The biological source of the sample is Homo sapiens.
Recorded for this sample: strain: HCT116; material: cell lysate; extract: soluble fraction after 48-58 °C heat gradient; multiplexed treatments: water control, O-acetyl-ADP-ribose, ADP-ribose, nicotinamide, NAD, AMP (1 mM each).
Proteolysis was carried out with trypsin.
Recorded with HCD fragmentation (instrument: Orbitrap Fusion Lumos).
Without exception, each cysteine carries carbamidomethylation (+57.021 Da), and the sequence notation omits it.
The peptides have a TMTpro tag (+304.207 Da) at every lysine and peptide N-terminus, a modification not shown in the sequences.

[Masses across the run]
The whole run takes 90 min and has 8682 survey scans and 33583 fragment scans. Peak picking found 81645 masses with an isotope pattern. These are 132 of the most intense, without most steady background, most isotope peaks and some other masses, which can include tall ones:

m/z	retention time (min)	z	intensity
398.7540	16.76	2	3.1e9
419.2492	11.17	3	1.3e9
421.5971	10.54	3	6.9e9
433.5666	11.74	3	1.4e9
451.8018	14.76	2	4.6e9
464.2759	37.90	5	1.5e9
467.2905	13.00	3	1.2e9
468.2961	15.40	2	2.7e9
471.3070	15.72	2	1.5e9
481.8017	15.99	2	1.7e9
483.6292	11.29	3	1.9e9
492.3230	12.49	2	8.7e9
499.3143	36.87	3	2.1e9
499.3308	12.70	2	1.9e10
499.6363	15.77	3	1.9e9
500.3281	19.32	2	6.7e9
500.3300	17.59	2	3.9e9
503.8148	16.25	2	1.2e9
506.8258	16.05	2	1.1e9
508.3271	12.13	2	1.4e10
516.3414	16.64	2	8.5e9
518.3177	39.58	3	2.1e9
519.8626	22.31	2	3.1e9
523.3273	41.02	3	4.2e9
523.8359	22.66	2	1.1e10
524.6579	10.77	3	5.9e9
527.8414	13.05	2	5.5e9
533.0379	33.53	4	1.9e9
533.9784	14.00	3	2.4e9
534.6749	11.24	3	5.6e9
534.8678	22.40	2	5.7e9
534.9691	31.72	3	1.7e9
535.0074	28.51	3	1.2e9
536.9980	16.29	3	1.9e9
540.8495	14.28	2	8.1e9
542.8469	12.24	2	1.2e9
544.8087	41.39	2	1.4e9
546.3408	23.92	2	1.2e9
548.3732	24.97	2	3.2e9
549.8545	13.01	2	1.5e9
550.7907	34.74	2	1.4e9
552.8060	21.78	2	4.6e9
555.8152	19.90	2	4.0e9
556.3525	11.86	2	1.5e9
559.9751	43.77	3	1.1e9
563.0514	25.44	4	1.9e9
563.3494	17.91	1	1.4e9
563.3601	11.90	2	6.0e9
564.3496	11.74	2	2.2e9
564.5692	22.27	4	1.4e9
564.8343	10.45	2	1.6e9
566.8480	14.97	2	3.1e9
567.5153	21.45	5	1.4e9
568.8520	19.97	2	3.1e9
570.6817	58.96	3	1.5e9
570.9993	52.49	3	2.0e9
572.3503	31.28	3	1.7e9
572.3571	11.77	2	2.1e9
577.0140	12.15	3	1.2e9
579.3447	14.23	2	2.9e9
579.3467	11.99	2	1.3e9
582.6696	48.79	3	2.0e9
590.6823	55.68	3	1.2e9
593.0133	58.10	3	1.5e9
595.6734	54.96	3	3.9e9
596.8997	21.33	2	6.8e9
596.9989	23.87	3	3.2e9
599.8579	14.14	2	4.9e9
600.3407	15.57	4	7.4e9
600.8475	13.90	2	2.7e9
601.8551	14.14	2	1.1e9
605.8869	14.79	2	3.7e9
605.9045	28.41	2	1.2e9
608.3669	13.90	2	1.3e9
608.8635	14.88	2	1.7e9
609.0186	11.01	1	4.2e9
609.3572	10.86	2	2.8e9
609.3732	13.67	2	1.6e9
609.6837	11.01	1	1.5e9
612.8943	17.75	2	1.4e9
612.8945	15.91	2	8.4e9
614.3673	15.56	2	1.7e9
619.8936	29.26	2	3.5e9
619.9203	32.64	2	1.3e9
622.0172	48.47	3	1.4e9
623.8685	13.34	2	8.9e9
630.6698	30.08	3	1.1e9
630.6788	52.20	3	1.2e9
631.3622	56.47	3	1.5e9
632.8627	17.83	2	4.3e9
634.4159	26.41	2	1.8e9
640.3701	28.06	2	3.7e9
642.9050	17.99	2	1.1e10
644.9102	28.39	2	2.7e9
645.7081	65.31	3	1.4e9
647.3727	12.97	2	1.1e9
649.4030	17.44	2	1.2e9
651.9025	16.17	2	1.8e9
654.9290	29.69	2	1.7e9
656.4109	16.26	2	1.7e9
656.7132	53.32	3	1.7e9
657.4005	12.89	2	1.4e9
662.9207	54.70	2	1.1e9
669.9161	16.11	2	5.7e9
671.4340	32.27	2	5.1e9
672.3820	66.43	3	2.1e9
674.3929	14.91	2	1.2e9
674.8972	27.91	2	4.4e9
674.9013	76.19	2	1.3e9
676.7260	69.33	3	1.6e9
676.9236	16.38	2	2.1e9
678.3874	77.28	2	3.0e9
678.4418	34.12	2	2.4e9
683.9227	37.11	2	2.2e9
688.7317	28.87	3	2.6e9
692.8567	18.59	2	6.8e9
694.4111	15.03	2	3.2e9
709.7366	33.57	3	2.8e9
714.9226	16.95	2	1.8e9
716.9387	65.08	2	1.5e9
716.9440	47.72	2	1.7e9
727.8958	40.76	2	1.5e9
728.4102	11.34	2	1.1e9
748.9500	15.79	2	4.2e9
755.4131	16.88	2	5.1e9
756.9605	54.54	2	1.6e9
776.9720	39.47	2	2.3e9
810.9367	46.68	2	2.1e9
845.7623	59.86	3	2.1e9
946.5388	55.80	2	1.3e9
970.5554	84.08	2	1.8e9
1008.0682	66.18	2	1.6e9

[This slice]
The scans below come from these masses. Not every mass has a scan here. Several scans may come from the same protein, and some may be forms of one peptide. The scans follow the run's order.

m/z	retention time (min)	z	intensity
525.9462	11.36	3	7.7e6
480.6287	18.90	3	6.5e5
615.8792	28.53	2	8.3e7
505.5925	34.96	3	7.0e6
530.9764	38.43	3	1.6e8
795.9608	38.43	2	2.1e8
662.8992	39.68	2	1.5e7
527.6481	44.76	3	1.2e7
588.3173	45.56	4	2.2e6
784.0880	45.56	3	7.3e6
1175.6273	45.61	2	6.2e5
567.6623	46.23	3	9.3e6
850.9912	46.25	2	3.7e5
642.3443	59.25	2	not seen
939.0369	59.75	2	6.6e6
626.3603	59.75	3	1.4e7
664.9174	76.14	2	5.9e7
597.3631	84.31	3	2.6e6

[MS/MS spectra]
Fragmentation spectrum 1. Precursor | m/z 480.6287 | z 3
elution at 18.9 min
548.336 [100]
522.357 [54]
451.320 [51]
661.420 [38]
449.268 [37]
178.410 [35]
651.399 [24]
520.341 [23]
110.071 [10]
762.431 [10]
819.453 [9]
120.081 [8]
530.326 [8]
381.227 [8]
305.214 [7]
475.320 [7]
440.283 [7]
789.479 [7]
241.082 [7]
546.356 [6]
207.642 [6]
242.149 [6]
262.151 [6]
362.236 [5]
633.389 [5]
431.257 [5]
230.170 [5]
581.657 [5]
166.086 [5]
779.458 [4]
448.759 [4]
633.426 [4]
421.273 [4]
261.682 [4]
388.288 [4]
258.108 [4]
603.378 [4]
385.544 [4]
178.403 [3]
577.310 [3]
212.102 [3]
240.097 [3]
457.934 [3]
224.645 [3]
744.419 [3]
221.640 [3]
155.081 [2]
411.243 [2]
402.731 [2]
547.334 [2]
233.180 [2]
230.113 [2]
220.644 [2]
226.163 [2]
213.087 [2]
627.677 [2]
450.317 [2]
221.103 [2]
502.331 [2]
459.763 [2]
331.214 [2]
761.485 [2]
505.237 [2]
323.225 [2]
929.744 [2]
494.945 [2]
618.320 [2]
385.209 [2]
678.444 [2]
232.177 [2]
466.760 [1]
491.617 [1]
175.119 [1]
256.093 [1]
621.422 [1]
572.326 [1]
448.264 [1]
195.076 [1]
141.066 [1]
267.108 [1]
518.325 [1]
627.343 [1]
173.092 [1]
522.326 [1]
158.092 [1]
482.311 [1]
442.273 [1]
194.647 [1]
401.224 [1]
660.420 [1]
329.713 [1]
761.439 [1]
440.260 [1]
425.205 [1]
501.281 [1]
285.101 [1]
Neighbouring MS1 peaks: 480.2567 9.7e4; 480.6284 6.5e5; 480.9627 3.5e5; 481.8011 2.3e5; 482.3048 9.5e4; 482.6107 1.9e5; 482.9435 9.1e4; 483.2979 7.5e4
Assignment: GSVLQEAK [99%]
Source protein: Isoform 1 of Scavenger receptor class B member 1 (SCARB1, Q8WTV0-2) (or a close relative)
Annotation: 451.320 y1, 226.163 y1²⁺, 522.357 y2, 261.682 y2²⁺, 651.399 y3, 779.458 y4, 362.236 b1, 449.268 b2, 548.336 b3, 661.420 b4, 789.479 b5, 633.389 y3-H2O, 762.431 y4-NH3, 381.227 y4-H2O²⁺, 431.257 b2-H2O, 530.326 b3-H2O, 421.273 a2, 520.341 a3, 633.426 a4, 761.485 a5, 230.113 int(QE-CO), 240.097 int(QE-H2O), 242.149 int(LQ), 258.108 int(QE), 305.214 intact tag

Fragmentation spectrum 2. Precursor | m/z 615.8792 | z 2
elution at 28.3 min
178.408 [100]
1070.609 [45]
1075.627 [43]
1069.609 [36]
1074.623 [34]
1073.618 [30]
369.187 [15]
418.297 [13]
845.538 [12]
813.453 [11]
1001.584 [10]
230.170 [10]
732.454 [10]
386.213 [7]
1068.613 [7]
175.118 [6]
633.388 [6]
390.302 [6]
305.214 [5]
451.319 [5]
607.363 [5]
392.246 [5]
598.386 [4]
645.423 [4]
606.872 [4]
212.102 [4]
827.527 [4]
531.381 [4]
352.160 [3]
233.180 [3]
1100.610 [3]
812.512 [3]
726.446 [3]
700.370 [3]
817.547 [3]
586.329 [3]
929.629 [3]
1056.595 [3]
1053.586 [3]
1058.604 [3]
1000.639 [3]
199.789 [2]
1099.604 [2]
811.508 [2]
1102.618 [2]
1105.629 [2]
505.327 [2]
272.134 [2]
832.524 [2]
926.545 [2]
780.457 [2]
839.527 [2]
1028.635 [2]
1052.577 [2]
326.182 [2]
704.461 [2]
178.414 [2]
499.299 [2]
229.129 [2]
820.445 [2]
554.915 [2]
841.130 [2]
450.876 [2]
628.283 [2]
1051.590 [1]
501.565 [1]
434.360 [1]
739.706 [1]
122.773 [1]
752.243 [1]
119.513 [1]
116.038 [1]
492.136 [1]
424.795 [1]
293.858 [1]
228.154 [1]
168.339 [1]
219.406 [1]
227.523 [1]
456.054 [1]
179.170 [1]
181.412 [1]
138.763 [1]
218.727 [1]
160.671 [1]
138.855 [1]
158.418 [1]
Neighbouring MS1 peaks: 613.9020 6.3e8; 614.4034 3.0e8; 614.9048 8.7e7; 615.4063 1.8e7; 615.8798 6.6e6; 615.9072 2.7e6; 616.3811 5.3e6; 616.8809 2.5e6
Assignment: IINSLPNR [99%]
Source protein: Crk-like protein (CRKL, P46109)
Annotation: 175.118 y1, 386.213 y3, 499.299 y4, 586.329 y5, 700.370 y6, 813.453 y7, 418.297 b1, 531.381 b2, 645.423 b3, 732.454 b4, 845.538 b5, 272.134 y2-NH3, 369.187 y3-NH3, 827.527 b5-H2O, 390.302 a1, 704.461 a4, 817.547 a5, 606.872 prec-H2O²⁺, 607.363 prec-NH3²⁺, 305.214 intact tag

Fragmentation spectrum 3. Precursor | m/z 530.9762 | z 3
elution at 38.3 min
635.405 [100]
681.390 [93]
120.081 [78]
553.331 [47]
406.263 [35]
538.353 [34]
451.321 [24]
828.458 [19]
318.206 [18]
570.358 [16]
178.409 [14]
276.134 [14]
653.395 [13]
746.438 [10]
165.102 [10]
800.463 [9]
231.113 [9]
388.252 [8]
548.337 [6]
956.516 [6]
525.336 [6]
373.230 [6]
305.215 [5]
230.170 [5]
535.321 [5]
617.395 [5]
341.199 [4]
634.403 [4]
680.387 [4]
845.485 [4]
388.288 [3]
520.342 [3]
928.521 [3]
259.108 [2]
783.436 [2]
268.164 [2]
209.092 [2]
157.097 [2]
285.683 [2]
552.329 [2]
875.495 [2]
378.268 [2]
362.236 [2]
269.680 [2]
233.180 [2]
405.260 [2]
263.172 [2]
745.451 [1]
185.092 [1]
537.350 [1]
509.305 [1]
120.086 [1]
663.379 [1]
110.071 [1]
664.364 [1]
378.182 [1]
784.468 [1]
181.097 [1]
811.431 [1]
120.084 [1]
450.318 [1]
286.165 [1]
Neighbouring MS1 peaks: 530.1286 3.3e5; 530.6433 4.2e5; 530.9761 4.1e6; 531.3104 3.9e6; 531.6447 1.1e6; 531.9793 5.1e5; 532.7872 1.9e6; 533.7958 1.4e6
Assignment: TFQFQPSK [99%]
Source protein: Isoform 1 of Scavenger receptor class B member 1 (SCARB1, Q8WTV0-2) (or a close relative)
Annotation: 451.321 y1, 538.353 y2, 269.680 y2²⁺, 635.405 y3, 318.206 y3²⁺, 406.263 b1, 553.331 b2, 681.390 b3, 828.458 b4, 956.516 b5, 520.342 y2-H2O, 617.395 y3-H2O, 745.451 y4-H2O, 746.438 y4-NH3, 373.230 y4-H2O²⁺, 535.321 b2-H2O, 663.379 b3-H2O, 664.364 b3-NH3, 811.431 b4-NH3, 378.268 a1, 525.336 a2, 653.395 a3, 800.463 a4, 928.521 a5, 157.097 int(PS-CO), 185.092 int(PS), 276.134 int(FQ), 120.081 Imm-F, 305.215 intact tag

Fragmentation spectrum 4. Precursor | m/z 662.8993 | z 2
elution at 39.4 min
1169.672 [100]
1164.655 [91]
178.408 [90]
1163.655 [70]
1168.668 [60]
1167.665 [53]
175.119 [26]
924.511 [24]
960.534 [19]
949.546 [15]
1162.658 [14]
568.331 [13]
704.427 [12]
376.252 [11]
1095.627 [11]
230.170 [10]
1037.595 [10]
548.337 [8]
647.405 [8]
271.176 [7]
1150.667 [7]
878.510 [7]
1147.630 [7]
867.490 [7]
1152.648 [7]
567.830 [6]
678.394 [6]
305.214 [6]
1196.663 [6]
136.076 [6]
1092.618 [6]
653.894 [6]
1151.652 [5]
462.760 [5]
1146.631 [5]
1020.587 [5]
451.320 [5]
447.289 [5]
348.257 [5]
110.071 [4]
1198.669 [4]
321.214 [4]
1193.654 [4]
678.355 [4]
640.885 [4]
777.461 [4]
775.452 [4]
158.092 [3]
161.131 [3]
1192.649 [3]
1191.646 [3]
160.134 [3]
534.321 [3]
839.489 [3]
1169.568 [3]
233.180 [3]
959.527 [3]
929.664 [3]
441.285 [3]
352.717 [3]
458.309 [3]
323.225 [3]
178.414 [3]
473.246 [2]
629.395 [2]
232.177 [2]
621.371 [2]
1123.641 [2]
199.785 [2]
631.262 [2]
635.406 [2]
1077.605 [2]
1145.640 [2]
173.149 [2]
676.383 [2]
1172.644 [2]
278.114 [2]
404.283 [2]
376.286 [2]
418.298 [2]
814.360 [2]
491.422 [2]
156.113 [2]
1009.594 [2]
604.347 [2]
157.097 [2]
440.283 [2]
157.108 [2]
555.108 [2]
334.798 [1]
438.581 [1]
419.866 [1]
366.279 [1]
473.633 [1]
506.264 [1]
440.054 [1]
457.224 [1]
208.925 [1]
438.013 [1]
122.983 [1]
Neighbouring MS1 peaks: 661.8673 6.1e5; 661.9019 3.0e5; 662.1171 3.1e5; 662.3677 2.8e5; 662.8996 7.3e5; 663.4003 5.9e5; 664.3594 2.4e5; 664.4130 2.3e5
Assignment: AATVGYGILR [99%]
Source protein: Isoaspartyl peptidase/L-asparaginase (ASRGL1, Q7L266)
Annotation: 175.119 y1, 458.309 y4, 621.371 y5, 678.394 y6, 777.461 y7, 878.510 y8, 949.546 y9, 376.252 b1, 447.289 b2, 548.337 b3, 647.405 b4, 704.427 b5, 867.490 b6, 924.511 b7, 1037.595 b8, 157.108 y1-H2O, 158.092 y1-NH3, 271.176 y2-NH3, 441.285 y4-NH3, 604.347 y5-NH3, 629.395 b4-H2O, 348.257 a1, 839.489 a6, 1009.594 a8, 653.894 prec-H2O²⁺, 278.114 int(GYG), 136.076 Imm-Y, 305.214 intact tag

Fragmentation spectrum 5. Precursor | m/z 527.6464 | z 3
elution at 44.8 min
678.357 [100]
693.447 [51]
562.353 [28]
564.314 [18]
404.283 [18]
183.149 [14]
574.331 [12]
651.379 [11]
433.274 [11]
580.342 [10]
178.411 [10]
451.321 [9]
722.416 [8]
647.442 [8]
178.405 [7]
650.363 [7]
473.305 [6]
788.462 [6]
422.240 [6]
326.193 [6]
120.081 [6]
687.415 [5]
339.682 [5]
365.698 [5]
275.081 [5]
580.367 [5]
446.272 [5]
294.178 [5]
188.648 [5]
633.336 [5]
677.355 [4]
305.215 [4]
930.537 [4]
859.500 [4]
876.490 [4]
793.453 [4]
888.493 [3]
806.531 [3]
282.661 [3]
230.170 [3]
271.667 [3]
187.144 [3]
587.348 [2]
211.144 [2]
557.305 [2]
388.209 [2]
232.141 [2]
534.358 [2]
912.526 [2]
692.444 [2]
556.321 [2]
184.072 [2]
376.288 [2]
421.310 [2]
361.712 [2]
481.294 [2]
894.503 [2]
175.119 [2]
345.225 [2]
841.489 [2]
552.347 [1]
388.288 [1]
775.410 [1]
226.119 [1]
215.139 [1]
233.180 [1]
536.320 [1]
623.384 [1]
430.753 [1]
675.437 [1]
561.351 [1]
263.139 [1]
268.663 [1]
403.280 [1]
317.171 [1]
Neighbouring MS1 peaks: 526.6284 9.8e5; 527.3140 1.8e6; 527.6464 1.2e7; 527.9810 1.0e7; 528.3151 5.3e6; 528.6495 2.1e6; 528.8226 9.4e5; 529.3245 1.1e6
Assignment: QFAAATIQTIGR [90%]
Source protein: AP-3 complex subunit beta-1 (AP3B1, O00203)
Annotation: 175.119 y1, 232.141 y2, 345.225 y3, 446.272 y4, 574.331 y5, 687.415 y6, 788.462 y7, 859.500 y8, 930.537 y9, 433.274 b1, 580.342 b2, 651.379 b3, 722.416 b4, 793.453 b5, 894.503 b6, 556.321 y5-H2O, 557.305 y5-NH3, 841.489 y8-H2O, 912.526 y9-H2O, 876.490 b6-H2O, 552.347 a2, 623.384 a3, 120.081 Imm-F, 305.215 intact tag

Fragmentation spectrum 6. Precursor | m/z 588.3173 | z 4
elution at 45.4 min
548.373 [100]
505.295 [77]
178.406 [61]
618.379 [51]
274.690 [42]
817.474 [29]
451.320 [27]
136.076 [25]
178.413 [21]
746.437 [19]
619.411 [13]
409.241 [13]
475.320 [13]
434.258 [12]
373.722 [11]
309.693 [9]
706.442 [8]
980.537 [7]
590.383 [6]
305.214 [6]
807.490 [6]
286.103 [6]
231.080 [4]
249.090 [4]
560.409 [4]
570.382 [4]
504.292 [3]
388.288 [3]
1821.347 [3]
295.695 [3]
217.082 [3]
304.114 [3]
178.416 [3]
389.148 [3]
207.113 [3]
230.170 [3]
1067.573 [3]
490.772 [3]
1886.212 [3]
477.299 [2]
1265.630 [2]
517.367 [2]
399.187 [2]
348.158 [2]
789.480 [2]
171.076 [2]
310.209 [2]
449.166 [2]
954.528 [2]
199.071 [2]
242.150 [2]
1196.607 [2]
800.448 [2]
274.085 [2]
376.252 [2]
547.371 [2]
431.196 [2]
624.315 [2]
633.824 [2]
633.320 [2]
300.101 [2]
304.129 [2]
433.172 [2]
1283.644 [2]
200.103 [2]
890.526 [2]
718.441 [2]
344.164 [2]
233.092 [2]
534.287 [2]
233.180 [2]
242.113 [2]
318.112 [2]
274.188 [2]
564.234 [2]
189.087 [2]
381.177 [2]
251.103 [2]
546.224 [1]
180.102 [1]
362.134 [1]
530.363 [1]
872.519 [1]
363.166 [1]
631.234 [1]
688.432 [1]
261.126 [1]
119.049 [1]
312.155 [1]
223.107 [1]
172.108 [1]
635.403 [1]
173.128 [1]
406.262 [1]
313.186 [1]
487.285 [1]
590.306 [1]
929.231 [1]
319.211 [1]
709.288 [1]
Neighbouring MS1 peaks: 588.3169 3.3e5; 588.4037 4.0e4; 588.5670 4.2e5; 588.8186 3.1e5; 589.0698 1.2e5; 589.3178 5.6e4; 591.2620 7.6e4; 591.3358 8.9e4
Assignment: EAIQAYSESLM(ox)TSAPK [99%]
Source protein: Isoform 1 of Scavenger receptor class B member 1 (SCARB1, Q8WTV0-2) (or a close relative)
Annotation: 451.320 y1, 548.373 y2, 274.690 y2²⁺, 619.411 y3, 310.209 y3²⁺, 706.442 y4, 807.490 y5, 954.528 y6, 434.258 b1, 505.295 b2, 618.379 b3, 746.437 b4, 817.474 b5, 980.537 b6, 1067.573 b7, 1196.607 b8, 1283.644 b9, 530.363 y2-H2O, 688.432 y4-H2O, 789.480 y5-H2O, 890.526 y6-CH4SO, 487.285 b2-H2O, 800.448 b5-NH3, 1265.630 b9-H2O, 406.262 a1, 477.299 a2, 590.383 a3, 718.441 a4, 171.076 int(TS-H2O), 172.108 int(QA-CO), 189.087 int(TS), 199.071 int(SE-H2O), 200.103 int(QA), 217.082 int(SE), 223.107 int(YS-CO), 231.080 int(M(ox)T-H2O), 233.092 int(YS-H2O), 242.150 int(IQ), 249.090 int(M(ox)T), 251.103 int(YS), 261.126 int(LM(ox)), 286.103 int(SES-H2O), 304.114 int(SES), 313.186 int(AIQ), 348.158 int(SLM(ox)), 363.166 int(QAY), 136.076 Imm-Y, 305.214 intact tag

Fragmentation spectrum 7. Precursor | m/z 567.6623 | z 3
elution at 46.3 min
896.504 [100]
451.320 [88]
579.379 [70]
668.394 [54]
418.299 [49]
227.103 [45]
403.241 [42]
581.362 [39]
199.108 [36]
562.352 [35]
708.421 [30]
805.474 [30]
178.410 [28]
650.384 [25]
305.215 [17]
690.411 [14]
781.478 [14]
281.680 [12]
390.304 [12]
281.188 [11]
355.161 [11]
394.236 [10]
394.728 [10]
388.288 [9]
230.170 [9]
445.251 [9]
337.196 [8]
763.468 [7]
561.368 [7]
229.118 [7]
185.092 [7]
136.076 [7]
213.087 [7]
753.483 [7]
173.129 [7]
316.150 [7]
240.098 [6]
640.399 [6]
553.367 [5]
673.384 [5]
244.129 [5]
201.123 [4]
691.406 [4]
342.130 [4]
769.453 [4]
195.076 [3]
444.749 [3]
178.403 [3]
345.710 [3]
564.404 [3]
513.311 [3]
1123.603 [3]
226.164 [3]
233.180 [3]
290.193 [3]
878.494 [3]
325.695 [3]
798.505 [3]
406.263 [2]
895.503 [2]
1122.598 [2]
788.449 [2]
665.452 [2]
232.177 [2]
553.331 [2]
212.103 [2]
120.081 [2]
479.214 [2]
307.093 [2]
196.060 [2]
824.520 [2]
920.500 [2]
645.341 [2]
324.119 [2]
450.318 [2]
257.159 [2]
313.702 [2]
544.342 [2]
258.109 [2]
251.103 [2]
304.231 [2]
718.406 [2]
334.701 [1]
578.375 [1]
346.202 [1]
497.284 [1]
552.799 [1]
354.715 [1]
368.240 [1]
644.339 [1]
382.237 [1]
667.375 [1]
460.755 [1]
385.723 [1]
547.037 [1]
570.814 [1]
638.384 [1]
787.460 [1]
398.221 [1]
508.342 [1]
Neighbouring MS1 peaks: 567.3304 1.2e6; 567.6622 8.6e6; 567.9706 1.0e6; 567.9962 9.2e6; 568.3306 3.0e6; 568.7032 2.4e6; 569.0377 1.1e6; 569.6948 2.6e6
Assignment: LYSLDPEQK [99%]
Source protein: AP-3 complex subunit beta-1 (AP3B1, O00203)
Annotation: 451.320 y1, 226.164 y1²⁺, 579.379 y2, 290.193 y2²⁺, 708.421 y3, 354.715 y3²⁺, 805.474 y4, 403.241 y4²⁺, 920.500 y5, 460.755 y5²⁺, 418.299 b1, 581.362 b2, 668.394 b3, 781.478 b4, 896.504 b5, 1122.598 b7, 561.368 y2-H2O, 562.352 y2-NH3, 281.680 y2-NH3²⁺, 690.411 y3-H2O, 345.710 y3-H2O²⁺, 346.202 y3-NH3²⁺, 787.460 y4-H2O, 788.449 y4-NH3, 394.236 y4-H2O²⁺, 394.728 y4-NH3²⁺, 650.384 b3-H2O, 763.468 b4-H2O, 878.494 b5-H2O, 390.304 a1, 553.367 a2, 640.399 a3, 753.483 a4, 173.129 int(SL-CO), 185.092 int(DP-CO), 199.108 int(PE-CO), 201.123 int(SL), 213.087 int(DP), 227.103 int(PE), 229.118 int(LD), 240.098 int(EQ-H2O), 251.103 int(YS), 258.109 int(EQ), 316.150 int(SLD), 324.119 int(DPE-H2O), 342.130 int(DPE), 355.161 int(PEQ), 479.214 int(YSLD), 136.076 Imm-Y, 305.215 intact tag, 1123.603 b7+i

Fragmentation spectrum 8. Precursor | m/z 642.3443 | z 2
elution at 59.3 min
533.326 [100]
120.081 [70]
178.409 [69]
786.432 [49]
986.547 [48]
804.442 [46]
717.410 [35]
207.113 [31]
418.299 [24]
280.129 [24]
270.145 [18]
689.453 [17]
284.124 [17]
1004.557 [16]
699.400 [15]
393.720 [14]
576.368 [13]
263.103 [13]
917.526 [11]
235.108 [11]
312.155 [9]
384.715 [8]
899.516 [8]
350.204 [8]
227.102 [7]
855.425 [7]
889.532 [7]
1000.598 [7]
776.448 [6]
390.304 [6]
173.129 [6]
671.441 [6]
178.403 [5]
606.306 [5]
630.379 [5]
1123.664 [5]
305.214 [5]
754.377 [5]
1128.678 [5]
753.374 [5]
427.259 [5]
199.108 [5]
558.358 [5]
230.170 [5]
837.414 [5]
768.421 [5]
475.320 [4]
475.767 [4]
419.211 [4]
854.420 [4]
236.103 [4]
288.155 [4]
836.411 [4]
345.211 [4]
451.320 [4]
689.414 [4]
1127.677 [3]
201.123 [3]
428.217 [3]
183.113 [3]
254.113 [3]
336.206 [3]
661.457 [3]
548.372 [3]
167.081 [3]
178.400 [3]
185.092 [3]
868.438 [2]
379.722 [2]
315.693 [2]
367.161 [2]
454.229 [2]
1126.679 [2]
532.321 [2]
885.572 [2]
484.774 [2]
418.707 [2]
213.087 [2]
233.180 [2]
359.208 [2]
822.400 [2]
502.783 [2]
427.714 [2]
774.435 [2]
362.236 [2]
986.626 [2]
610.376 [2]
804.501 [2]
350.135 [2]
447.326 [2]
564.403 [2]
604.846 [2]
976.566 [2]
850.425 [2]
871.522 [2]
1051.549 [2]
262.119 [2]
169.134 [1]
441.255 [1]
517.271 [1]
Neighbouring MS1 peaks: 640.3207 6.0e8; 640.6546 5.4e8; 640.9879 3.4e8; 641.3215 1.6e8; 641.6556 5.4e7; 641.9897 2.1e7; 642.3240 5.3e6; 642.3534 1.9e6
Assignment: IDPSSLSFN [99%]
Source protein: Isoform 1 of Scavenger receptor class B member 1 (SCARB1, Q8WTV0-2) (or a close relative)
Annotation: 280.129 y2, 367.161 y3, 418.299 b1, 533.326 b2, 630.379 b3, 717.410 b4, 804.442 b5, 917.526 b6, 1004.557 b7, 262.119 y2-H2O, 263.103 y2-NH3, 350.135 y3-NH3, 699.400 b4-H2O, 786.432 b5-H2O, 899.516 b6-H2O, 986.547 b7-H2O, 390.304 a1, 689.414 a4, 776.448 a5, 889.532 a6, 976.566 a7, 167.081 int(PS-H2O), 173.129 int(SL-CO), 183.113 int(SL-H2O), 185.092 int(PS), 201.123 int(SL), 207.113 int(SF-CO), 213.087 int(DP), 235.108 int(SF), 270.145 int(SSL-H2O), 288.155 int(SSL), 120.081 Imm-F, 305.214 intact tag

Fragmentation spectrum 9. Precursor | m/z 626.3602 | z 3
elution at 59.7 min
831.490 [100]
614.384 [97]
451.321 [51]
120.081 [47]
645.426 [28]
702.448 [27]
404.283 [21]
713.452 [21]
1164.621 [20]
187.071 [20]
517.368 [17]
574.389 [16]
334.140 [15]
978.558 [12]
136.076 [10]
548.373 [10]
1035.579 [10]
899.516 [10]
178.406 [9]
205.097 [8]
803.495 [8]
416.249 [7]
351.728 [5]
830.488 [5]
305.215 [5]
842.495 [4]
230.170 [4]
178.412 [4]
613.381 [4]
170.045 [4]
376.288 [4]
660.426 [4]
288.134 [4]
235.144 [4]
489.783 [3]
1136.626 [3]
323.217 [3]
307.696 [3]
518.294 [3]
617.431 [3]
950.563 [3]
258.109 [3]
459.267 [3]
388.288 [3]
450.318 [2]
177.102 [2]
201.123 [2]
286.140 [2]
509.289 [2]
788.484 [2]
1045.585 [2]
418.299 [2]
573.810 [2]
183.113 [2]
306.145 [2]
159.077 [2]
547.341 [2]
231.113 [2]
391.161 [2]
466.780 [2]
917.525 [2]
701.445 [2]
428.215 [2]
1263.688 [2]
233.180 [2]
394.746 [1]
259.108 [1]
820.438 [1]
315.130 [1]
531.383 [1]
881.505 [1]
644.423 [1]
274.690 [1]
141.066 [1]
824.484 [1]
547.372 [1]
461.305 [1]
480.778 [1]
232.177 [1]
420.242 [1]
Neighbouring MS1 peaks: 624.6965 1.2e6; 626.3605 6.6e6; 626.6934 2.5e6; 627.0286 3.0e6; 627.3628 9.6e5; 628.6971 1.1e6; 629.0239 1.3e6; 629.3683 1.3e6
Assignment: VIGAGEFGEVYK [99%]
Source protein: Ephrin type-A receptor 2 (EPHA2, P29317) (or a close relative)
Annotation: 451.321 y1, 614.384 y2, 307.696 y2²⁺, 713.452 y3, 842.495 y4, 899.516 y5, 404.283 b1, 517.368 b2, 574.389 b3, 645.426 b4, 702.448 b5, 831.490 b6, 978.558 b7, 1035.579 b8, 1164.621 b9, 1263.688 b10, 824.484 y4-H2O, 881.505 y5-H2O, 376.288 a1, 617.431 a4, 803.495 a6, 950.563 a7, 1136.626 a9, 159.077 int(GE-CO), 177.102 int(FG-CO), 187.071 int(GE), 205.097 int(FG), 258.109 int(AGE), 286.140 int(GEV), 315.130 int(GAGE), 334.140 int(GEF), 391.161 int(GEFG), 120.081 Imm-F, 136.076 Imm-Y, 305.215 intact tag

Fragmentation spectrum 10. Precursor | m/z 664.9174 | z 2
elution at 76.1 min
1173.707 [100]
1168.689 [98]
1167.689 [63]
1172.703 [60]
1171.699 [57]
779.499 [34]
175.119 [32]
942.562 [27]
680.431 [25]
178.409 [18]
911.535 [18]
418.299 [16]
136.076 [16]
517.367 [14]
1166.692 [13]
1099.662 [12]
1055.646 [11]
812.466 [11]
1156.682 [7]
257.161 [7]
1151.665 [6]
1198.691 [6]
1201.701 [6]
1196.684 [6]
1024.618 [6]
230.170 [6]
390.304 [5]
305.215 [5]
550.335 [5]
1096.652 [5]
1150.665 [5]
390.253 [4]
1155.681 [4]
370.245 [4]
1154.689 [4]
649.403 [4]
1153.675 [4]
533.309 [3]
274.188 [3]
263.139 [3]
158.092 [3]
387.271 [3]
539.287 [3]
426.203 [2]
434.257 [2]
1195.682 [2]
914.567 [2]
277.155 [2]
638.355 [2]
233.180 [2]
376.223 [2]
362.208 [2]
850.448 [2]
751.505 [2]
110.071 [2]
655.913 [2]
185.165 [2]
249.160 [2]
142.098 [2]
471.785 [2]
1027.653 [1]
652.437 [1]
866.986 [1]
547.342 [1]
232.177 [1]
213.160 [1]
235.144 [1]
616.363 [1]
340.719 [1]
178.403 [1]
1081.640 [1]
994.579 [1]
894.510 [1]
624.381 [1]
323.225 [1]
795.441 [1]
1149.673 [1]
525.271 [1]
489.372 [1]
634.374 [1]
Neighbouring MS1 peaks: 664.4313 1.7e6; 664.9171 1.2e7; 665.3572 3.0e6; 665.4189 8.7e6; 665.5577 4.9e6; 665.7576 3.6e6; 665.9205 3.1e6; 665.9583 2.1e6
Assignment: LVYVYLVR [99%]
Source protein: AP-3 complex subunit beta-1 (AP3B1, O00203) (or a close relative)
Annotation: 175.119 y1, 274.188 y2, 387.271 y3, 550.335 y4, 649.403 y5, 812.466 y6, 911.535 y7, 418.299 b1, 517.367 b2, 680.431 b3, 779.499 b4, 942.562 b5, 1055.646 b6, 158.092 y1-NH3, 257.161 y2-NH3, 370.245 y3-NH3, 533.309 y4-NH3, 795.441 y6-NH3, 894.510 y7-NH3, 390.304 a1, 489.372 a2, 652.437 a3, 751.505 a4, 914.567 a5, 1027.653 a6, 655.913 prec-H2O²⁺, 362.208 int(VYV), 376.223 int(VYL), 426.203 int(YVY), 525.271 int(VYVY), 539.287 int(YVYL), 136.076 Imm-Y, 305.215 intact tag

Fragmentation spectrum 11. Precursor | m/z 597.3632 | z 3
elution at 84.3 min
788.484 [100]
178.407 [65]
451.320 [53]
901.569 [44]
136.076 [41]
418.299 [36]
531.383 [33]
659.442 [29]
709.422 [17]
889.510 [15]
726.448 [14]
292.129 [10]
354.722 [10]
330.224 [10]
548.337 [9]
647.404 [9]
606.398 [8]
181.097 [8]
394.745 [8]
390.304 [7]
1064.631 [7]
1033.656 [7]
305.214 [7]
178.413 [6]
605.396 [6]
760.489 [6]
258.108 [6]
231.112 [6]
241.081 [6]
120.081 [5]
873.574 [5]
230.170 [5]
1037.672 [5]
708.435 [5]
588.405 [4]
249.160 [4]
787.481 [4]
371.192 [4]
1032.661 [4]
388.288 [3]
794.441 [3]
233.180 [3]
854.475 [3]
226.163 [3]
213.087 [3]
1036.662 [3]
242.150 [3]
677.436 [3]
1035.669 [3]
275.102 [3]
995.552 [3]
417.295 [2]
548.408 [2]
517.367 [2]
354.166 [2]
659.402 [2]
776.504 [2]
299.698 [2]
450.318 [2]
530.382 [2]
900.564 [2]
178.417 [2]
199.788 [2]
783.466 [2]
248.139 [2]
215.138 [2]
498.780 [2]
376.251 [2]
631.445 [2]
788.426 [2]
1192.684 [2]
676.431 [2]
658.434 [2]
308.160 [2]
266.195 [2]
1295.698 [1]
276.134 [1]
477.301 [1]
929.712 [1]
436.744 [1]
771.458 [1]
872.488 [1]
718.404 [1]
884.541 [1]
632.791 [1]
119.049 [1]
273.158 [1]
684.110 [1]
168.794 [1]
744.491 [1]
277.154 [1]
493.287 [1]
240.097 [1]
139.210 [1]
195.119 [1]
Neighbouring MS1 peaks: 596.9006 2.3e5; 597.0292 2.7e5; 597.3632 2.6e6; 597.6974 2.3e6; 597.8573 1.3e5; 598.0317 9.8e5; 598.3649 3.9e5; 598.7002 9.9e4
Assignment: ILQELYQFK [99%]
Source protein: UPF0489 protein C5orf22 (C5orf22, Q49AR2)
Annotation: 451.320 y1, 226.163 y1²⁺, 299.698 y2²⁺, 726.448 y3, 889.510 y4, 418.299 b1, 531.383 b2, 659.442 b3, 788.484 b4, 901.569 b5, 1064.631 b6, 1192.684 b7, 708.435 y3-H2O, 709.422 y3-NH3, 872.488 y4-NH3, 436.744 y4-NH3²⁺, 493.287 y5-NH3²⁺, 771.458 b4-NH3, 884.541 b5-NH3, 390.304 a1, 631.445 a3, 760.489 a4, 873.574 a5, 240.097 int(QE-H2O), 242.150 int(LQ), 248.139 int(QF-CO), 249.160 int(LY-CO), 258.108 int(QE), 276.134 int(QF), 277.154 int(LY), 292.129 int(YQ), 371.192 int(LQE), 120.081 Imm-F, 136.076 Imm-Y, 305.214 intact tag

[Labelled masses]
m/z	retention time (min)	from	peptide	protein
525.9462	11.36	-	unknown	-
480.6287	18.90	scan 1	GSVLQEAK	SCARB1 (or a close relative)
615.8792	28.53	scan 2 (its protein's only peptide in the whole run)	IINSLPNR	CRKL (rests on one peptide)
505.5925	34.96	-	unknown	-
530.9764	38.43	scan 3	TFQFQPSK	SCARB1 (or a close relative)
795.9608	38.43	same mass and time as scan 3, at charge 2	TFQFQPSK	SCARB1 (or a close relative)
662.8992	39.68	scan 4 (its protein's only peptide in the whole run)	AATVGYGILR	ASRGL1 (rests on one peptide)
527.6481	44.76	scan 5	QFAAATIQTIGR	AP3B1
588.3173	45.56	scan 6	EAIQAYSESLM(ox)TSAPK	SCARB1 (or a close relative)
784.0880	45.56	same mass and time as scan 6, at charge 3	EAIQAYSESLM(ox)TSAPK	SCARB1 (or a close relative)
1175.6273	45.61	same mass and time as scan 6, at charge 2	EAIQAYSESLM(ox)TSAPK	SCARB1 (or a close relative)
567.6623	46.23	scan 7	LYSLDPEQK	AP3B1
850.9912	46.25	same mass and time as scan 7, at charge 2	LYSLDPEQK	AP3B1
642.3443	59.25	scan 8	IDPSSLSFN	SCARB1 (or a close relative)
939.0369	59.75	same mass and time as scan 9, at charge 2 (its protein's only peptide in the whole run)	VIGAGEFGEVYK	EPHA2 (or a close relative) (rests on one peptide)
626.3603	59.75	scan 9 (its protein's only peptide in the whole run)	VIGAGEFGEVYK	EPHA2 (or a close relative) (rests on one peptide)
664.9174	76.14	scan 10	LVYVYLVR	AP3B1 (or a close relative)
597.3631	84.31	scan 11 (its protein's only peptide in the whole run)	ILQELYQFK	C5orf22 (rests on one peptide)

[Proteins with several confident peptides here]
- Scans 1, 3, 6 and 8: 4 peptides of Isoform 1 of Scavenger receptor class B member 1 (SCARB1, Q8WTV0-2). These scans cover residues 46-54, 118-125 and 485-508 of its 509 residues. Each could also come from a close relative.
- Scans 5, 7 and 10: 3 peptides of AP-3 complex subunit beta-1 (AP3B1, O00203). These scans cover residues 97-104, 177-185 and 419-430 of its 1094 residues. 1 of the peptides could also come from a close relative.